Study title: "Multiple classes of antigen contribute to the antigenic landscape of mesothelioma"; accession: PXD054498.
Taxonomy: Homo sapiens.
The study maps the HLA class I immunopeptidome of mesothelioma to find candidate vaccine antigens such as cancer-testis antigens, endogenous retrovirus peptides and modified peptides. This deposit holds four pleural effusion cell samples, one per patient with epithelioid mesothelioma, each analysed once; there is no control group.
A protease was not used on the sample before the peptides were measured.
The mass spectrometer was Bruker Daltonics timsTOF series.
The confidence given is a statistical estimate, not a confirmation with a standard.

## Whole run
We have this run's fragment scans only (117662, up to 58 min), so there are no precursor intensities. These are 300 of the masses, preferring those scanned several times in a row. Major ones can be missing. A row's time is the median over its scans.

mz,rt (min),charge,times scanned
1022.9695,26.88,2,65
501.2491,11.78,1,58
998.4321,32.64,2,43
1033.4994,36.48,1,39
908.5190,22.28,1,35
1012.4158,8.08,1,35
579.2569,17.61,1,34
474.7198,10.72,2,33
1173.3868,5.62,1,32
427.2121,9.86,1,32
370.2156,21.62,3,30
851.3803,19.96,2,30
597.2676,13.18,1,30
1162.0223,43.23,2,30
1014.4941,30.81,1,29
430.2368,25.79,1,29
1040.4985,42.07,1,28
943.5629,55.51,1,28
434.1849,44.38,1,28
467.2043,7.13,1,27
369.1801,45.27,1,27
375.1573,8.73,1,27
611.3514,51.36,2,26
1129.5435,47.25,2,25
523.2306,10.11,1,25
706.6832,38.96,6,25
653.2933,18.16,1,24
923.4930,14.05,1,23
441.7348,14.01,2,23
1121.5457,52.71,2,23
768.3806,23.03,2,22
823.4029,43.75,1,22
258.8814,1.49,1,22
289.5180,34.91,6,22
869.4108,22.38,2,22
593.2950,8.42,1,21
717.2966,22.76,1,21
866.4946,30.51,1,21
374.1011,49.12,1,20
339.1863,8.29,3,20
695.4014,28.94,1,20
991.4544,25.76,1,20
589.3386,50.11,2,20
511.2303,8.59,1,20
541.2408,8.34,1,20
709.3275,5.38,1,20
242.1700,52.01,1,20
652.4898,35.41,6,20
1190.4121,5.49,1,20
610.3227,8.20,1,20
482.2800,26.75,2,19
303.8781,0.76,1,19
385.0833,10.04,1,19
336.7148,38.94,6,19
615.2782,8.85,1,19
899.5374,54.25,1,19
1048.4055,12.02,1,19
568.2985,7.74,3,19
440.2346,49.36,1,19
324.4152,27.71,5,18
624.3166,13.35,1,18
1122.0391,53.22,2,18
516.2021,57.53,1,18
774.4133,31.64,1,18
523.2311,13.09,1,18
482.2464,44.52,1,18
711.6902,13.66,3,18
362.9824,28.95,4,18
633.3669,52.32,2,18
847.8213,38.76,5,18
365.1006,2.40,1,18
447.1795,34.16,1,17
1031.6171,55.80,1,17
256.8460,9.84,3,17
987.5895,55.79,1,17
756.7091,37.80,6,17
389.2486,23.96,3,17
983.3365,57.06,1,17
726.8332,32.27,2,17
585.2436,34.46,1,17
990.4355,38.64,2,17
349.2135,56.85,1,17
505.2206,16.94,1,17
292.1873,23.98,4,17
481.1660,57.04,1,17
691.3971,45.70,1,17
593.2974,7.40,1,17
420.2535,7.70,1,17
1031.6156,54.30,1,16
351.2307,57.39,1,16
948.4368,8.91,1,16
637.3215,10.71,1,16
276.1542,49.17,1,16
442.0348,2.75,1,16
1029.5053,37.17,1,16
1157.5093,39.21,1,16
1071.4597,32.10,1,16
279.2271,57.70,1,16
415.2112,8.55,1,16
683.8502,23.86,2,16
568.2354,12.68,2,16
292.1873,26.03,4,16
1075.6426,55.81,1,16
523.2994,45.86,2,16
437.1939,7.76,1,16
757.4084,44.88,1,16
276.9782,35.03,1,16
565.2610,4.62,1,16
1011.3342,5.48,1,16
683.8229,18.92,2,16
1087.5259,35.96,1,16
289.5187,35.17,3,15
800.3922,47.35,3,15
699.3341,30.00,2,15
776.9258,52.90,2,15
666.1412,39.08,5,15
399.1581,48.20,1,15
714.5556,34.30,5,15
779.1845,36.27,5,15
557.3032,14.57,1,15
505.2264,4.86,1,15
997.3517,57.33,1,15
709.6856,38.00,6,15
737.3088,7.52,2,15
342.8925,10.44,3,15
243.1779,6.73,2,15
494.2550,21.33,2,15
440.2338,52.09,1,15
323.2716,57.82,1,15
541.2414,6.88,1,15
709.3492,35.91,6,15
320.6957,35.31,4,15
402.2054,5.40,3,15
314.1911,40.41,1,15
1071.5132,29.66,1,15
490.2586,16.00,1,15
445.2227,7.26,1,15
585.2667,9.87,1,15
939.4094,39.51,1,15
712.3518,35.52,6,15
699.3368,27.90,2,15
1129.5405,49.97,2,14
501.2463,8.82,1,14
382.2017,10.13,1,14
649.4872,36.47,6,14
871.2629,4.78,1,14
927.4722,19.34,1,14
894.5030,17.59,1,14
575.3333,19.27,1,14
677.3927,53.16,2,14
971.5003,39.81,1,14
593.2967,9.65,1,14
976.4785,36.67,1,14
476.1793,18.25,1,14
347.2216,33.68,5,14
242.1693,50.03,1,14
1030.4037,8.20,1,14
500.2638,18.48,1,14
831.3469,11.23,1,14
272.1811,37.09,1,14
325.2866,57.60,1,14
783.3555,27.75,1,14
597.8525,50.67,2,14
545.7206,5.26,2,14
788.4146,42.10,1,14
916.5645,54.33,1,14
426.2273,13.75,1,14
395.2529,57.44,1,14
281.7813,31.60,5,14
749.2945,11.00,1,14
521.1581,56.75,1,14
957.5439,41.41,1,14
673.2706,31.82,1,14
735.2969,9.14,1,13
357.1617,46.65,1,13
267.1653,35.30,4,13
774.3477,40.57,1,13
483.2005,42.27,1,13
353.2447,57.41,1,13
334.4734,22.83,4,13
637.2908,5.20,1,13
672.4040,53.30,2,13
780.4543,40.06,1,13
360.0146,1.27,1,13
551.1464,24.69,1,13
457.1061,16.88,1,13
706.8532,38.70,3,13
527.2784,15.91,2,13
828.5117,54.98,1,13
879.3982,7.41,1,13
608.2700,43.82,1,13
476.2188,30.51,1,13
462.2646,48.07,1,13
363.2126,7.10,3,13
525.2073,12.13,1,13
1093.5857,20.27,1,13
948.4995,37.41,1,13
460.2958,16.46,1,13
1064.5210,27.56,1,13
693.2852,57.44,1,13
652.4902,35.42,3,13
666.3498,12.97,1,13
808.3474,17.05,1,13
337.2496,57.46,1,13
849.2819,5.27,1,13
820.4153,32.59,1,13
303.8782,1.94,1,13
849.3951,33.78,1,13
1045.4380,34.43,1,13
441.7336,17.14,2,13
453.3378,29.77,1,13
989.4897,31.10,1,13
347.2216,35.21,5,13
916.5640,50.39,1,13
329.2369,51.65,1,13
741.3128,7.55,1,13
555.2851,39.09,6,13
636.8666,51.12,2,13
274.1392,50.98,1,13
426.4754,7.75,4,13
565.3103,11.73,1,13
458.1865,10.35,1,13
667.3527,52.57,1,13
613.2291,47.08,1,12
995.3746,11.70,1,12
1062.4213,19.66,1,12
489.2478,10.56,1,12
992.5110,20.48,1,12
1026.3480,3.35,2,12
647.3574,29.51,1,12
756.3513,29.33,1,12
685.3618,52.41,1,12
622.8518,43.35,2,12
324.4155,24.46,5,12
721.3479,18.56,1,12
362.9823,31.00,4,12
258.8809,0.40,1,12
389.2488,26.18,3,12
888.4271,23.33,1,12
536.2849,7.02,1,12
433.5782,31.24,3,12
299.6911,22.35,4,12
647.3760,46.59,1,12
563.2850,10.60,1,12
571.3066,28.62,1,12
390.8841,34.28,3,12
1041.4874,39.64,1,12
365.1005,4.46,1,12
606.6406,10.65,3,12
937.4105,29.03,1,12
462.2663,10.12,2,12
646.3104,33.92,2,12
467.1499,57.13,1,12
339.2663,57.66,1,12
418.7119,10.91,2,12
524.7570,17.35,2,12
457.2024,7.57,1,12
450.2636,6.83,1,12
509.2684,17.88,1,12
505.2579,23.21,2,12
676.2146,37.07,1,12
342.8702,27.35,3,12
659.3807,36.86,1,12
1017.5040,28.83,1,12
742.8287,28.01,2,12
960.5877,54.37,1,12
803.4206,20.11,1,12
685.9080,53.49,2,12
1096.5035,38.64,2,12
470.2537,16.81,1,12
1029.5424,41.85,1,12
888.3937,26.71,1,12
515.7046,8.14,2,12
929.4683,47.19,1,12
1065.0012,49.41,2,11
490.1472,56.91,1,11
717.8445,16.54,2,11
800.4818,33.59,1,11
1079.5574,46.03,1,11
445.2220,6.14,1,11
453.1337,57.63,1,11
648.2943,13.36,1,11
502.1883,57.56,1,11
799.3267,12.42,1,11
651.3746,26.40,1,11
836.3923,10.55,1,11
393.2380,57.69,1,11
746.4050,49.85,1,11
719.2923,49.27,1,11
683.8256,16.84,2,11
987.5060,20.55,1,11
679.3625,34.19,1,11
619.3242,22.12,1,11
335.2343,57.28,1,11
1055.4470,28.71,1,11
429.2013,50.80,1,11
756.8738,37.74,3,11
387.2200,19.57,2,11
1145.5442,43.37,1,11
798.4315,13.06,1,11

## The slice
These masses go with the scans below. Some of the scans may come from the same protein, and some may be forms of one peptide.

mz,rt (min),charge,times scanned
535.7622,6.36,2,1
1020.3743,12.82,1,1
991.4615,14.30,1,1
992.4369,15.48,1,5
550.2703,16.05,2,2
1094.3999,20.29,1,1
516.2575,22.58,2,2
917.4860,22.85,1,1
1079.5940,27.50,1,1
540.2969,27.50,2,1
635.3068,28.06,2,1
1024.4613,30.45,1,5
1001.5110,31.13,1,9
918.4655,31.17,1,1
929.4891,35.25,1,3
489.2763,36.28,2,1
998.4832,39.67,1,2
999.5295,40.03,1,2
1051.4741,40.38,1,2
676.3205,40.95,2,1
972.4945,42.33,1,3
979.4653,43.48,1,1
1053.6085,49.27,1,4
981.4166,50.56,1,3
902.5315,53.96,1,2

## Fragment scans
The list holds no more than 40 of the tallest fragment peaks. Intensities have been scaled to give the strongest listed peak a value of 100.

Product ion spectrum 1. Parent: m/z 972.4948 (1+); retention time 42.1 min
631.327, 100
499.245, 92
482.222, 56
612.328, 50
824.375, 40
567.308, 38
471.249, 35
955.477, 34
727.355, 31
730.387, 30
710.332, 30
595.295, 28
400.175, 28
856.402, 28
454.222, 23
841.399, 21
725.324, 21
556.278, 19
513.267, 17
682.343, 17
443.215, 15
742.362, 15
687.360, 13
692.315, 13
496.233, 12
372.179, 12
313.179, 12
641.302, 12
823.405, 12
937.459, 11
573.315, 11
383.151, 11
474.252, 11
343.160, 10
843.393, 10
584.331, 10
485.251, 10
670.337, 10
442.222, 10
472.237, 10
Peak annotations: 474.25: y4, 573.32: y5, 687.36: y6, 400.18: b4, 499.25: b5, 612.33: b6, 727.36: b7, 841.40: b8, 343.16: y3-H2O, 670.34: y6-NH3, 383.15: b4-NH3, 482.22: b5-NH3, 595.30: b6-NH3, 710.33: b7-NH3, 824.38: b8-NH3, 372.18: a4, 471.25: a5, 584.33: a6, 313.18: VNV internal, 442.22: EVNV internal
Top candidate: GEVNVLDNL
Confidence: secure, 99%
From: E3 ubiquitin-protein ligase TRIM22 (TRIM22, Q8IYM9)

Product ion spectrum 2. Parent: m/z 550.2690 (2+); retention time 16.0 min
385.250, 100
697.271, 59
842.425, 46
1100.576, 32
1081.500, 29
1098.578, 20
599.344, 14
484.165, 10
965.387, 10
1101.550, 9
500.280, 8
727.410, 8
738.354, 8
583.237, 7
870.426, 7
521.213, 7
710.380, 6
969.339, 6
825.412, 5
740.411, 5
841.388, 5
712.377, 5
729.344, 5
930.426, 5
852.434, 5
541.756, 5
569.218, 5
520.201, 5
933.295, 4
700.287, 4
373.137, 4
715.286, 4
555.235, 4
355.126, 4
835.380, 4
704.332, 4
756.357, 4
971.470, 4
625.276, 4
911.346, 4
Peak annotations: 385.25: y3, 500.28: y4, 599.34: y5, 727.41: y6, 842.43: y7, 971.47: y8, 373.14: b3, 715.29: b6, 710.38: y6-NH3, 825.41: y7-NH3, 355.13: b3-H2O, 484.17: b4-NH3, 583.24: b5-NH3, 697.27: b6-H2O, 541.76: prec-NH3^2+
Top candidate: QEDQVDPRL
Confidence: secure, 99%
From: Vitamin K-dependent protein C (PROC, P04070)

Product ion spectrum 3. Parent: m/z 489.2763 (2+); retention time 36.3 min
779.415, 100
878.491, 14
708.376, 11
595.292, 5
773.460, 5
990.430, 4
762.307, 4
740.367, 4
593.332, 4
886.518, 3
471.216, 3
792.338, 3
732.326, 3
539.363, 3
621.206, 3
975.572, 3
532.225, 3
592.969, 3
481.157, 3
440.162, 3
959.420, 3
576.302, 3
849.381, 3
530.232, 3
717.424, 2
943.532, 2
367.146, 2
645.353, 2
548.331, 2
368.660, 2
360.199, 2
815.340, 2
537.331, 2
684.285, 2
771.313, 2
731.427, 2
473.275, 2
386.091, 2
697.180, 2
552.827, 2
Peak annotations: 595.29: y4, 708.38: y5, 779.42: y6, 878.49: y7, 539.36: b5, 773.46: b7
Top candidate: VVALRYAW
Confidence: secure, 98%
From: Sialate O-acetylesterase (SIAE, Q9HAT2)

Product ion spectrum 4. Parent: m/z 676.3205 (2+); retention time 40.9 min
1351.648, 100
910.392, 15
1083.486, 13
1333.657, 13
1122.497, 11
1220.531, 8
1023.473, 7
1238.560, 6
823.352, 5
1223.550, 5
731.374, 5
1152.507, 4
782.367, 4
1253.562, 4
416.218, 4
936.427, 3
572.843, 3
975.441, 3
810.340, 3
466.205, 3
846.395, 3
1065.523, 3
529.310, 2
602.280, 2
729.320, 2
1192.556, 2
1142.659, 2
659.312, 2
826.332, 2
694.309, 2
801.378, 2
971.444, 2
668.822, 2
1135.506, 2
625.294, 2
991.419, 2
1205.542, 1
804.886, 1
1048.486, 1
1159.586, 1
Peak annotations: 416.22: y3, 529.31: y4, 731.37: y6, 846.40: y7, 975.44: y8, 1122.50: y9, 1223.55: y10, 823.35: b7, 936.43: b8, 1083.49: b9, 1220.53: b10, 1205.54: y10-H2O, 602.28: b10-NH3^2+, 1192.56: a10, 1351.65: prec
Top candidate: KTFEDSDLFHL
Confidence: secure, 99%
From: Probable E3 ubiquitin-protein ligase HERC4 (HERC4, Q5GLZ8)
Probably co-isolated: VTEITDDLHFY (2+), giving 466.21: y3, 659.31: b6, 694.31: y5, 910.39: y7, 1023.47: y8, 1152.51: y9, 1253.56: y10

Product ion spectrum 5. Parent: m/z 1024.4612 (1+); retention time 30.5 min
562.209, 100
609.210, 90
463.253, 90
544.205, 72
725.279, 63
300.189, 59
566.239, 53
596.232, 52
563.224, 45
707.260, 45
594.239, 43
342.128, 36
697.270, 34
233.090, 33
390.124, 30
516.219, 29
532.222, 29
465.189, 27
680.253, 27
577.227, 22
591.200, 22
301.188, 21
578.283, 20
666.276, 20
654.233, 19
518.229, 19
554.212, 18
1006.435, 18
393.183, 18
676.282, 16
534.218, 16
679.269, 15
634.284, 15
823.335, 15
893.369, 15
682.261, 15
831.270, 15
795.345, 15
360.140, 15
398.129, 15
Peak annotations: 300.19: y3, 463.25: y4, 390.12: b3, 562.21: b5, 725.28: b6, 893.37: b8, 544.21: b5-H2O, 707.26: b6-H2O, 233.09: a2, 534.22: a5, 1006.44: prec-H2O, 342.13: EET-H2O internal, 360.14: EET internal, 465.19: ETAY internal, 301.19: y3 13C
Top candidate: MEETAYPAL
Confidence: secure, 98%
From: Cell cycle progression protein 1 (CCPG1, Q9ULG6)

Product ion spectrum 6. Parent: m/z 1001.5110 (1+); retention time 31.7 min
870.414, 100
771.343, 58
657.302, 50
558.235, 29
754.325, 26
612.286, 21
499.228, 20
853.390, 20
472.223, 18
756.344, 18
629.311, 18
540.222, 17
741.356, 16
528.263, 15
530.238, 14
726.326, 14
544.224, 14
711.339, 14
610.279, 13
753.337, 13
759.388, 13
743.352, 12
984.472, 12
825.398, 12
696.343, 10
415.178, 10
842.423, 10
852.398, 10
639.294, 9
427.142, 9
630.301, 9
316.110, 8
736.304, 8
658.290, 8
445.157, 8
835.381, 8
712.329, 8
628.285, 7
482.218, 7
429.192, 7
Peak annotations: 759.39: y7, 429.19: b4, 558.24: b5, 657.30: b6, 771.34: b7, 870.41: b8, 540.22: b5-H2O, 639.29: b6-H2O, 753.34: b7-H2O, 754.33: b7-NH3, 852.40: b8-H2O, 853.39: b8-NH3, 530.24: a5, 629.31: a6, 743.35: a7, 842.42: a8, 984.47: prec-NH3, 316.11: EEG internal, 415.18: EGEV internal, 445.16: EEGE internal
Top candidate: LEEGEVNVL
Confidence: secure, 99%
From: E3 ubiquitin-protein ligase TRIM22 (TRIM22, Q8IYM9)

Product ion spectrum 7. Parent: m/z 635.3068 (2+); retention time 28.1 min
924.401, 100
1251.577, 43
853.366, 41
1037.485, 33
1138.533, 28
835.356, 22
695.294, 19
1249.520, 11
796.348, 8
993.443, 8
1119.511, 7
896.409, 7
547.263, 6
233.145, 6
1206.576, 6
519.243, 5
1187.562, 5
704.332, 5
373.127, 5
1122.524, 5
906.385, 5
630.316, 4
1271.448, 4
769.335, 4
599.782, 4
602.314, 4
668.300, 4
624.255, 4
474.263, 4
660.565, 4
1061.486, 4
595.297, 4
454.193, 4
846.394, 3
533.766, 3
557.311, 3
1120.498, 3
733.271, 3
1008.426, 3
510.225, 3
Peak annotations: 233.15: y2, 624.26: b5, 695.29: b6, 796.35: b7, 853.37: b8, 924.40: b9, 1037.49: b10, 519.24: b10^2+, 1138.53: b11, 835.36: b8-H2O, 906.39: b9-H2O, 896.41: a9
Top candidate: HEVEEATGALTL
Confidence: probable, 90%
From: Arf-GAP with coiled-coil, ANK repeat and PH domain-containing protein 3 (ACAP3, Q96P50)

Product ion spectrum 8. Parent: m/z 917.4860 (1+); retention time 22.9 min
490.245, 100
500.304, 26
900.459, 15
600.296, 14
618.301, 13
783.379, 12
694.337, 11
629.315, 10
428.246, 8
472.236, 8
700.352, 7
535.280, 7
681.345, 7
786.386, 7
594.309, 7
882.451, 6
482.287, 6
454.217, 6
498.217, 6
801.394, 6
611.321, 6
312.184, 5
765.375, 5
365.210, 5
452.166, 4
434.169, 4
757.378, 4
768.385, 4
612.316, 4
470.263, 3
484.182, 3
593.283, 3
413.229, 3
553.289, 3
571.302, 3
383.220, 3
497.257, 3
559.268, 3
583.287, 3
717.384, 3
Peak annotations: 490.25: y5, 618.30: y6, 717.38: y7, 428.25: b4, 612.32: b6, 786.39: b8, 472.24: y5-H2O, 600.30: y6-H2O, 700.35: y7-NH3, 594.31: b6-H2O, 681.35: b7-H2O, 768.39: b8-H2O, 900.46: prec-NH3
Top candidate: ISVQPSSSL
Confidence: secure, 99%
From: E3 ubiquitin-protein ligase MARCHF7 (MARCHF7, Q9H992)

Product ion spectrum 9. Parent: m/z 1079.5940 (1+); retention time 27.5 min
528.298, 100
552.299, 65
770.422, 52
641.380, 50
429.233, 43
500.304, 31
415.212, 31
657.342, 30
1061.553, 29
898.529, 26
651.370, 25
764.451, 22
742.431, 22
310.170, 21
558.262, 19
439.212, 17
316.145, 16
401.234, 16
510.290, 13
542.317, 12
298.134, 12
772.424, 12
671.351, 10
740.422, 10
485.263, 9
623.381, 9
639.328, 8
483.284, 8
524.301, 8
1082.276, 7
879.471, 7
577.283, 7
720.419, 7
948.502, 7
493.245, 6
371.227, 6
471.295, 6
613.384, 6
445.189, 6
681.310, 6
Peak annotations: 310.17: y2, 439.21: y3, 552.30: y4, 651.37: y5, 764.45: y6, 879.47: y7, 316.15: b3, 429.23: b4, 528.30: b5, 641.38: b6, 770.42: b7, 898.53: b8, 948.50: y8-H2O, 510.29: b5-H2O, 623.38: b6-H2O, 401.23: a4, 500.30: a5, 613.38: a6, 742.43: a7, 1061.55: prec-H2O, 371.23: IEK internal, 415.21: SDIV internal
Top candidate: LSDIVIEKY
Confidence: secure, 98%
From: WD repeat-containing protein 27 (WDR27, A2RRH5)

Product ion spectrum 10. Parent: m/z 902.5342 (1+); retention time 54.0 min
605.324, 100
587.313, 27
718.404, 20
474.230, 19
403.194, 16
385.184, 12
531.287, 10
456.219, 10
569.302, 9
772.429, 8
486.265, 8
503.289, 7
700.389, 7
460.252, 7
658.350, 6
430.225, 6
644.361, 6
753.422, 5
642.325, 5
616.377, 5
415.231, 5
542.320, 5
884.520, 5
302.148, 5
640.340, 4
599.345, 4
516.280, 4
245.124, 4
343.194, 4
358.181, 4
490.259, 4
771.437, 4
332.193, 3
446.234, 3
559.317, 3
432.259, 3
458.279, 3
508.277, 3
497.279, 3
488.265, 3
Peak annotations: 508.28: y5, 605.32: y6, 718.40: y7, 542.32: b5, 599.35: b6, 700.39: b7, 771.44: b8, 343.19: y4-H2O, 490.26: y5-H2O, 587.31: y6-H2O, 753.42: b8-H2O, 884.52: prec-H2O, 245.12: PF internal, 302.15: PFG internal, 403.19: PFGT internal, 415.23: IPFG internal, 474.23: PFGTA internal
Top candidate: IAIPFGTAL
Confidence: secure, 99%
From: Probable E3 ubiquitin-protein ligase HERC4 (HERC4, Q5GLZ8)

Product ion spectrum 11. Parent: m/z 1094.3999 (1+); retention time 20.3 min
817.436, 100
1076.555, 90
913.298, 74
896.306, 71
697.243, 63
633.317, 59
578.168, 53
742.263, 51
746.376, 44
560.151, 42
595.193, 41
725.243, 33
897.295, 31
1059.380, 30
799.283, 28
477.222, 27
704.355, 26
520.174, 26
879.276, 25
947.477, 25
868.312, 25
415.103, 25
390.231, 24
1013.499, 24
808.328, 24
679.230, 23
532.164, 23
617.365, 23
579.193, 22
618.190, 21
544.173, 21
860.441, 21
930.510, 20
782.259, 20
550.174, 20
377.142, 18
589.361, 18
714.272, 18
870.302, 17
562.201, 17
Peak annotations: 595.19: b5, 742.26: b6, 799.28: b7, 913.30: b8, 578.17: b5-NH3, 725.24: b6-NH3, 782.26: b7-NH3, 896.31: b8-NH3, 714.27: a6, 377.14: DNF internal, 897.30: b8-NH3 13C
Top candidate: YSDDNFGNY
Confidence: secure, 99%
From: Zinc finger CCCH domain-containing protein 6 (ZC3H6, P61129)

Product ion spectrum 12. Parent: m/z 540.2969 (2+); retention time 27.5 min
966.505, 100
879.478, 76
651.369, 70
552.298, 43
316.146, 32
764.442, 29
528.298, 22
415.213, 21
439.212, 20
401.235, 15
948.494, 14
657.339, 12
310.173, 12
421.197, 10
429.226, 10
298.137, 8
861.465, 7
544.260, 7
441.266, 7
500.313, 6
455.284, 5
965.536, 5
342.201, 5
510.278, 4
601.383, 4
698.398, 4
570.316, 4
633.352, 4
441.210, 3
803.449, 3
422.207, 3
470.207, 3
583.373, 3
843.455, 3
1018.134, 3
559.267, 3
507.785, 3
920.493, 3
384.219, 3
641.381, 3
The same neutral mass as scan 9, in a different charge state and at about the same time. Shared peaks include that scan's b5, b6, y2, y3, y4, y5, y6 and y7.
Peak annotations: 310.17: y2, 439.21: y3, 552.30: y4, 651.37: y5, 764.44: y6, 879.48: y7, 966.51: y8, 316.15: b3, 429.23: b4, 528.30: b5, 641.38: b6, 421.20: y3-H2O, 633.35: y5-H2O, 861.47: y7-H2O, 948.49: y8-H2O, 298.14: b3-H2O, 510.28: b5-H2O, 401.24: a4, 342.20: VIE internal, 415.21: SDIV internal, 441.27: DIVI internal, 455.28: IVIE internal, 422.21: y3-H2O 13C
Top candidate: LSDIVIEKY
Confidence: probable, 95%
From: WD repeat-containing protein 27 (WDR27, A2RRH5)

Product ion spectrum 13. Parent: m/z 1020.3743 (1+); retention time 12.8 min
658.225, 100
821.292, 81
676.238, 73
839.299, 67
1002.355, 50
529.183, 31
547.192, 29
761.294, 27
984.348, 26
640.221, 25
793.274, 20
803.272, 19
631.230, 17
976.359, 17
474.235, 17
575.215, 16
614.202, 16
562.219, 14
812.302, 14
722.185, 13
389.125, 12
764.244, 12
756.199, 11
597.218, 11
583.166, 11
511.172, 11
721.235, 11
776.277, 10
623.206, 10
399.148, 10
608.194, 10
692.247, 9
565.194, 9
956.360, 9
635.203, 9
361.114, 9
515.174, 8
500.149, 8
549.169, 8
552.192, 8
Peak annotations: 575.22: y4, 761.29: y6, 389.13: b4, 547.19: b6, 676.24: b7, 839.30: b8, 529.18: b6-H2O, 658.23: b7-H2O, 821.29: b8-H2O, 1002.36: prec-H2O
Top candidate: GSDEGTEYY
Confidence: secure, 99%
From: Nonsense-mediated mRNA decay factor SMG9 (SMG9, Q9H0W8)

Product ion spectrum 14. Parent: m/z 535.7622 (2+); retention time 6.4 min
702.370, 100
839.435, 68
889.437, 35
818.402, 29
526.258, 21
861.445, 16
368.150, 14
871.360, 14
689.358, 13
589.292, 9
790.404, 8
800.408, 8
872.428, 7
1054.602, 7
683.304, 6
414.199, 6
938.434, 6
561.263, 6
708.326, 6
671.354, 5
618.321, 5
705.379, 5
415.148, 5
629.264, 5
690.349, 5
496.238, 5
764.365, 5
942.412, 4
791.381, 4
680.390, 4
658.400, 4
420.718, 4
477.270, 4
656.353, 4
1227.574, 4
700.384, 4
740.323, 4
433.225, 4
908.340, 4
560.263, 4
Peak annotations: 942.41: y8, 618.32: b5, 689.36: b6, 818.40: b7, 889.44: b8, 671.35: b6-H2O, 790.40: a7, 861.45: a8
Top candidate: KMKETAEAY
Confidence: secure, 99%
From: Endoplasmic reticulum chaperone BiP (HSPA5, P11021) (or a close relative)

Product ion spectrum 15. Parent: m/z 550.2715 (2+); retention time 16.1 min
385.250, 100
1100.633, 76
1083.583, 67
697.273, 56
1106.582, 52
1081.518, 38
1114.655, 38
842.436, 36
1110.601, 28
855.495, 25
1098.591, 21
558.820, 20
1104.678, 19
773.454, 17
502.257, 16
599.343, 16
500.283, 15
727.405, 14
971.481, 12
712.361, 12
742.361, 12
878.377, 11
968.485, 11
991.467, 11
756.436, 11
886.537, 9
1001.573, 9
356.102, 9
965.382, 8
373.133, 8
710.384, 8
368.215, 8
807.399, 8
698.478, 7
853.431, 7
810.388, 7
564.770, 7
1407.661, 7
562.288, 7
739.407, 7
Same precursor as scan 2 and at about the same time. Recurring here: that scan's b3, y3, y4, y5, y6, y7 and y8.
Peak annotations: 385.25: y3, 500.28: y4, 599.34: y5, 727.41: y6, 842.44: y7, 971.48: y8, 373.13: b3, 368.22: y3-NH3, 710.38: y6-NH3, 356.10: b3-NH3, 697.27: b6-H2O
Top candidate: QEDQVDPRL
Confidence: secure, 99%
From: Vitamin K-dependent protein C (PROC, P04070)

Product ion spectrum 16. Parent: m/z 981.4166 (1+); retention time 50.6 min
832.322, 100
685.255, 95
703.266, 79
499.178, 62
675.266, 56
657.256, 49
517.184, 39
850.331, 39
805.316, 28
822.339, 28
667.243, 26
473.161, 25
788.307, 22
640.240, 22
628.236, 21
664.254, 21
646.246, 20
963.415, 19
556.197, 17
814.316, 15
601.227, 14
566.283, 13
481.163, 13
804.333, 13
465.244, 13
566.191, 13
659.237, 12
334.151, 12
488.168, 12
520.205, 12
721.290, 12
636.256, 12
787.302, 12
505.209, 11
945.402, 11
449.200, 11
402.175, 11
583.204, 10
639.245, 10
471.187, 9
Peak annotations: 465.24: y3, 566.28: y4, 517.18: b6, 703.27: b7, 850.33: b8, 499.18: b6-H2O, 685.26: b7-H2O, 832.32: b8-H2O, 675.27: a7, 822.34: a8, 963.42: prec-H2O, 334.15: WF internal, 402.18: GGTW internal
Top candidate: GEDGGTWFL
Confidence: secure, 99%
From: Hydroxysteroid dehydrogenase-like protein 2 (HSDL2, Q6YN16)

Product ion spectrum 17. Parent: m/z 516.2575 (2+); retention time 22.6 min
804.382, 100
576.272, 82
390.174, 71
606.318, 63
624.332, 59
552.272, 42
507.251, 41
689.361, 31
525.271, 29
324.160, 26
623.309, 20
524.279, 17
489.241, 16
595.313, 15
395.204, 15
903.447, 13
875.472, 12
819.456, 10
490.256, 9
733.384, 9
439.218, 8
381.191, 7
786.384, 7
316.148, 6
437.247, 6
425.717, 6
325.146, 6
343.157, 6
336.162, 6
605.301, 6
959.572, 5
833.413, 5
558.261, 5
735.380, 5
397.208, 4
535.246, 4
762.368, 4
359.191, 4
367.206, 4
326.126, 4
Peak annotations: 390.17: y3, 489.24: y4, 576.27: y5, 689.36: y6, 804.38: y7, 903.45: y8, 343.16: b3, 425.72: b8^2+, 558.26: y5-H2O, 325.15: b3-H2O, 439.22: b4-NH3, 624.33: b6-H2O, 762.37: b7-NH3, 833.41: b8-NH3, 507.25: prec-H2O^2+, 316.15: DLS internal, 324.16: SVH internal, 395.20: SVHA internal, 437.25: LSVH internal
Top candidate: QVDLSVHAY
Confidence: secure, 99%
From: E3 ubiquitin-protein ligase DTX3L (DTX3L, Q8TDB6)

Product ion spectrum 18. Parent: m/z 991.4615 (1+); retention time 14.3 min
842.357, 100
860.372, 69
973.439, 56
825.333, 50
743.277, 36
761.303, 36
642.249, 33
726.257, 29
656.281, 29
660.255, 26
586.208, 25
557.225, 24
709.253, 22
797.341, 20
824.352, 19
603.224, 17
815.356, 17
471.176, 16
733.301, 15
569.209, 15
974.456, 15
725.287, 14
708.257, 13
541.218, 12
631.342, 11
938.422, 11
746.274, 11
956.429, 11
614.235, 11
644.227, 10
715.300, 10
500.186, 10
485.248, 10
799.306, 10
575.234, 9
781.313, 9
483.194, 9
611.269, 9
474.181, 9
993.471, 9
Peak annotations: 631.34: y6, 660.26: b7, 761.30: b8, 860.37: b9, 586.21: b6-NH3, 642.25: b7-H2O, 842.36: b9-H2O, 733.30: a8
Top candidate: GESSQNGTVL
Confidence: secure, 99%
From: Cell cycle progression protein 1 (CCPG1, Q9ULG6)

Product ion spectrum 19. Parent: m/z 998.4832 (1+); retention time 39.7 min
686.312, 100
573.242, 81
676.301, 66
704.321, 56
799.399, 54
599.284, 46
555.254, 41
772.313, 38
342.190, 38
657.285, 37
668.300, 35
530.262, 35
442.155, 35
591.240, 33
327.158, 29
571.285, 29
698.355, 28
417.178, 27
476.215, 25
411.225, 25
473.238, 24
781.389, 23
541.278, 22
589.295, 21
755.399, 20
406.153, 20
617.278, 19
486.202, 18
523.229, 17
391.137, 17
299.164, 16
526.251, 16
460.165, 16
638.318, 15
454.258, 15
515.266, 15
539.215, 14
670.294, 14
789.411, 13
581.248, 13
Peak annotations: 526.25: y5, 657.29: y6, 772.31: y7, 342.19: b3, 473.24: b4, 530.26: b5, 617.28: b6, 704.32: b7, 599.28: b6-H2O, 686.31: b7-H2O, 799.40: b8-H2O, 589.30: a6, 417.18: IDMG internal
Top candidate: LIDMGSSLY
Confidence: secure, 99%
From: Lysine-specific demethylase 5A (KDM5A, P29375)

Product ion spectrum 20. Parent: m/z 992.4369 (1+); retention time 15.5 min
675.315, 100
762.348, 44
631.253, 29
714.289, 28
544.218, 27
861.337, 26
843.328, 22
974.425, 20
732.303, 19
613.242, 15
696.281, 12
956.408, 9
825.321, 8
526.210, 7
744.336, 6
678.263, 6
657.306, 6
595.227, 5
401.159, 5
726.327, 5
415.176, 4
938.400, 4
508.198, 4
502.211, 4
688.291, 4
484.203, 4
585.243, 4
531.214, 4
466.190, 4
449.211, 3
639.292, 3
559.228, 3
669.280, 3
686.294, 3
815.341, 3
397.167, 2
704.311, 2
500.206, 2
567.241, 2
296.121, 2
Peak annotations: 449.21: y4, 675.32: y6, 762.35: y7, 415.18: b4, 544.22: b5, 631.25: b6, 732.30: b7, 861.34: b8, 657.31: y6-H2O, 744.34: y7-H2O, 397.17: b4-H2O, 526.21: b5-H2O, 613.24: b6-H2O, 714.29: b7-H2O, 843.33: b8-H2O, 704.31: a7, 974.43: prec-H2O, 401.16: SPES internal
Top candidate: TESPESTEL
Confidence: secure, 99%
From: Nesprin-2 (SYNE2, Q8WXH0)

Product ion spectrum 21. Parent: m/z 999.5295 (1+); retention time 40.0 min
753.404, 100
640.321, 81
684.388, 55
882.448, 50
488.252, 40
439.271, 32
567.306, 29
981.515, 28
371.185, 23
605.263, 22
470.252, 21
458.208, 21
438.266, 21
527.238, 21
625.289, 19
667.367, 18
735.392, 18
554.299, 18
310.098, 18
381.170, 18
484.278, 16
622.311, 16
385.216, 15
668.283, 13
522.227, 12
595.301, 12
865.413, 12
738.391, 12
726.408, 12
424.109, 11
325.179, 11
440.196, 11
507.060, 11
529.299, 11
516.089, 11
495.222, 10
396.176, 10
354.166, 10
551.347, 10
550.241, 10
Peak annotations: 684.39: y6, 640.32: b6, 753.40: b7, 882.45: b8, 470.25: y4-H2O, 667.37: y6-NH3, 622.31: b6-H2O, 735.39: b7-H2O, 865.41: b8-NH3, 981.52: prec-H2O, 325.18: PVQ internal, 371.19: QLE internal, 438.27: PVQL internal, 567.31: PVQLE internal
Top candidate: LSDPVQLEV
Confidence: secure, 99%
From: Low affinity immunoglobulin gamma Fc region receptor III-B (FCGR3B, O75015) (or a close relative)

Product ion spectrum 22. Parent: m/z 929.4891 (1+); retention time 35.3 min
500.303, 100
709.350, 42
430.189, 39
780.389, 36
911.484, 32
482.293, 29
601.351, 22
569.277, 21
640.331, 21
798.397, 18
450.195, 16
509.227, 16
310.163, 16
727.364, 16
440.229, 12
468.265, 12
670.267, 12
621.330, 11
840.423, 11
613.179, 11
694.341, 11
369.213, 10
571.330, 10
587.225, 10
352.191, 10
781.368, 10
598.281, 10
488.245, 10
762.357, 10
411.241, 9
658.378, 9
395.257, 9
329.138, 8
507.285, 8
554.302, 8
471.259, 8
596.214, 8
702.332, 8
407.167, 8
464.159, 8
Peak annotations: 500.30: y5, 601.35: y6, 329.14: b3, 430.19: b4, 640.33: b6, 727.36: b7, 798.40: b8, 482.29: y5-H2O, 840.42: y8-H2O, 509.23: b5-H2O, 709.35: b7-H2O, 780.39: b8-H2O, 781.37: b8-NH3, 911.48: prec-H2O, 369.21: PLSA internal
Top candidate: AEQTPLSAL
Confidence: secure, 99%
From: Retinal dehydrogenase 2 (ALDH1A2, O94788) (or a close relative)

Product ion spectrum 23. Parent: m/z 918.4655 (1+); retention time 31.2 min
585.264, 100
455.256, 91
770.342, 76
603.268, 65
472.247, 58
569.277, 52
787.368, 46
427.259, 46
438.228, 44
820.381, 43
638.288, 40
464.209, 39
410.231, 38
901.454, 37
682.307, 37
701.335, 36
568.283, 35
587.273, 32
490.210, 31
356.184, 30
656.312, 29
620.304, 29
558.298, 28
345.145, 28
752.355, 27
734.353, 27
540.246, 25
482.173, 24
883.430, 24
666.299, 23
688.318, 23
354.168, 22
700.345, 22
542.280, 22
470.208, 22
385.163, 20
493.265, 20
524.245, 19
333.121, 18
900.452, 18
Peak annotations: 464.21: y4, 620.30: y6, 734.35: y7, 356.18: b4, 455.26: b5, 700.35: b7, 787.37: b8, 603.27: y6-NH3, 438.23: b5-NH3, 568.28: b6-H2O, 569.28: b6-NH3, 682.31: b7-H2O, 770.34: b8-NH3, 427.26: a5, 900.45: prec-H2O, 901.45: prec-NH3, 333.12: MNS internal
Top candidate: LANGVMNSL
Confidence: secure, 99%
From: ADP-ribosylation factor GTPase-activating protein 2 (ARFGAP2, Q8N6H7)

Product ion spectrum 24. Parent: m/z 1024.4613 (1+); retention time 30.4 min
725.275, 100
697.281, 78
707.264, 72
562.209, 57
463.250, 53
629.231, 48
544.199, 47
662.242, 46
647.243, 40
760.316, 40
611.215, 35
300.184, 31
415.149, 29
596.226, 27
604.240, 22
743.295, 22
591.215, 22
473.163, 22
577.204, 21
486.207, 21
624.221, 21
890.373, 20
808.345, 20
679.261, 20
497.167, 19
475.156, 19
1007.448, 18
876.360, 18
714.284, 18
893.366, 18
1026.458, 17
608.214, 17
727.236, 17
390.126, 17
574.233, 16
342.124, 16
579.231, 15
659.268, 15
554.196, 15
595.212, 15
The same precursor as scan 5 and at about the same time. The peaks in common include that scan's b3, b5, b6, b8, y3 and y4.
Peak annotations: 300.18: y3, 463.25: y4, 390.13: b3, 562.21: b5, 725.28: b6, 893.37: b8, 473.16: b4-H2O, 544.20: b5-H2O, 707.26: b6-H2O, 697.28: a6, 1007.45: prec-NH3
Top candidate: MEETAYPAL
Confidence: secure, 99%
From: Cell cycle progression protein 1 (CCPG1, Q9ULG6)

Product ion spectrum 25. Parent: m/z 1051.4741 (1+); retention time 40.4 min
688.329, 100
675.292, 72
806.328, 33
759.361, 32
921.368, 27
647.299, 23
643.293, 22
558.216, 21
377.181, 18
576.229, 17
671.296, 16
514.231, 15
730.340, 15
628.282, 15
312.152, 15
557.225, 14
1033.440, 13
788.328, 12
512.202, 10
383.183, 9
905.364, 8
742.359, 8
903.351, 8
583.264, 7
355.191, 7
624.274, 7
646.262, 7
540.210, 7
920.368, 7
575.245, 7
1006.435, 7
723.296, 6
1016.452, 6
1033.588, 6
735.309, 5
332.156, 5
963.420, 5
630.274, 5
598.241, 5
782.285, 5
Peak annotations: 377.18: y3, 688.33: y6, 759.36: y7, 576.23: b5, 675.29: b6, 806.33: b7, 920.37: b8, 671.30: y6-NH3, 558.22: b5-H2O, 788.33: b7-H2O, 903.35: b8-NH3, 647.30: a6, 1033.44: prec-H2O, 312.15: PDV internal, 383.18: APDV internal, 557.23: PDVMN internal
Top candidate: YEAPDVMNL
Confidence: secure, 99%
From: Nucleoporin SEH1 (SEH1L, Q96EE3)

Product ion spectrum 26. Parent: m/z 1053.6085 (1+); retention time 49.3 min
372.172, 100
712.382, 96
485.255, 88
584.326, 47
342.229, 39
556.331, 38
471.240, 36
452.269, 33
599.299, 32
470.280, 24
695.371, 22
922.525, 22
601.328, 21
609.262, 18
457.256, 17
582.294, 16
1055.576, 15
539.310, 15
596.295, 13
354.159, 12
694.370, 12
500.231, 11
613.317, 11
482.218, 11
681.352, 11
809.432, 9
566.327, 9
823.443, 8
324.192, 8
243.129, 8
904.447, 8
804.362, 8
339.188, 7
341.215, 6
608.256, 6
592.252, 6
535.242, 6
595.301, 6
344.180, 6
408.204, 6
Peak annotations: 342.23: y3, 470.28: y4, 243.13: b2, 372.17: b3, 485.26: b4, 584.33: b5, 712.38: b6, 809.43: b7, 922.53: b8, 566.33: b5-H2O, 694.37: b6-H2O, 695.37: b6-NH3, 344.18: a3, 457.26: a4, 556.33: a5, 341.22: IVQ internal, 471.24: EEIV internal
Top candidate: LEEIVQPII
Confidence: secure, 99%
From: Endoplasmic reticulum chaperone BiP (HSPA5, P11021)

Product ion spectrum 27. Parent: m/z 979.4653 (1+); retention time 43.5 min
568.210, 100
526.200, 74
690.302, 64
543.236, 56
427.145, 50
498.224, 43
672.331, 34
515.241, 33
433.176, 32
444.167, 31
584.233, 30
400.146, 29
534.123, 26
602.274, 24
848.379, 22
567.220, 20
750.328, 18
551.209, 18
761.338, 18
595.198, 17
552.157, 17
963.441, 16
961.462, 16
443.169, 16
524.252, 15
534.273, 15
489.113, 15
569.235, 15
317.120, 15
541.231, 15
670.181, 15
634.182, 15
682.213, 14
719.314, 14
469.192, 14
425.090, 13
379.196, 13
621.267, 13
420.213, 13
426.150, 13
Peak annotations: 444.17: b4, 543.24: b5, 690.30: b6, 848.38: b8, 426.15: b4-H2O, 427.15: b4-NH3, 526.20: b5-NH3, 515.24: a5, 961.46: prec-H2O
Top candidate: QEADVFSAL
Confidence: secure, 98%
From: Esterase OVCA2 (OVCA2, Q8WZ82)

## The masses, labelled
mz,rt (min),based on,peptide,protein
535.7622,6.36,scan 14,KMKETAEAY,HSPA5 (or a close relative)
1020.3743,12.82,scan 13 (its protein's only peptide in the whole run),GSDEGTEYY,SMG9 (rests on one peptide)
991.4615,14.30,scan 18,GESSQNGTVL,CCPG1
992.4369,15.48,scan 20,TESPESTEL,SYNE2
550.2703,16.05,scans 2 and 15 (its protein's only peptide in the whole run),QEDQVDPRL,PROC (rests on one peptide)
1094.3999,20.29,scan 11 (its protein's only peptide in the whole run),YSDDNFGNY,ZC3H6 (rests on one peptide)
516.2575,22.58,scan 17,QVDLSVHAY,DTX3L
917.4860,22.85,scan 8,ISVQPSSSL,MARCHF7
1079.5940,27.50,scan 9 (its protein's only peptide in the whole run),LSDIVIEKY,WDR27 (rests on one peptide)
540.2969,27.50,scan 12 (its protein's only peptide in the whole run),LSDIVIEKY,WDR27 (rests on one peptide)
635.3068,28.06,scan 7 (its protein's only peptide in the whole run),HEVEEATGALTL,ACAP3 (rests on one peptide)
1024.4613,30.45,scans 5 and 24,MEETAYPAL,CCPG1
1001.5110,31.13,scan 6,LEEGEVNVL,TRIM22
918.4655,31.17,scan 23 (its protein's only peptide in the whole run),LANGVMNSL,ARFGAP2 (rests on one peptide)
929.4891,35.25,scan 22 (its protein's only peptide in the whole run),AEQTPLSAL,ALDH1A2 (or a close relative) (rests on one peptide)
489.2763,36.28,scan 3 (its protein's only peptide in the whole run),VVALRYAW,SIAE (rests on one peptide)
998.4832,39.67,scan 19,LIDMGSSLY,KDM5A
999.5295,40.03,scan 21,LSDPVQLEV,FCGR3B (or a close relative)
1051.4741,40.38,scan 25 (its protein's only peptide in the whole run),YEAPDVMNL,SEH1L (rests on one peptide)
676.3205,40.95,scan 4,KTFEDSDLFHL,HERC4
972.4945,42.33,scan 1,GEVNVLDNL,TRIM22
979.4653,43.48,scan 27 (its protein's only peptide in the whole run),QEADVFSAL,OVCA2 (rests on one peptide)
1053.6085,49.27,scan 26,LEEIVQPII,HSPA5
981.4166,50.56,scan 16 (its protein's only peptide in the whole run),GEDGGTWFL,HSDL2 (rests on one peptide)
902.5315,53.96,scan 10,IAIPFGTAL,HERC4

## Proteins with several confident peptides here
- Scans 1 and 6: 2 peptides of E3 ubiquitin-protein ligase TRIM22 (TRIM22, Q8IYM9). These scans cover residues 205-216 of its 498 residues.
- Scans 4 and 10: 2 peptides of Probable E3 ubiquitin-protein ligase HERC4 (HERC4, Q5GLZ8). These scans cover residues 525-533 and 787-797 of its 1057 residues.
- Scans 5, 18 and 24: 2 peptides of Cell cycle progression protein 1 (CCPG1, Q9ULG6). These scans cover residues 58-76 of its 757 residues.
- Scans 14 and 26: 2 peptides of Endoplasmic reticulum chaperone BiP (HSPA5, P11021). These scans cover residues 152-160 and 623-631 of its 654 residues. 1 of the peptides could also come from a close relative.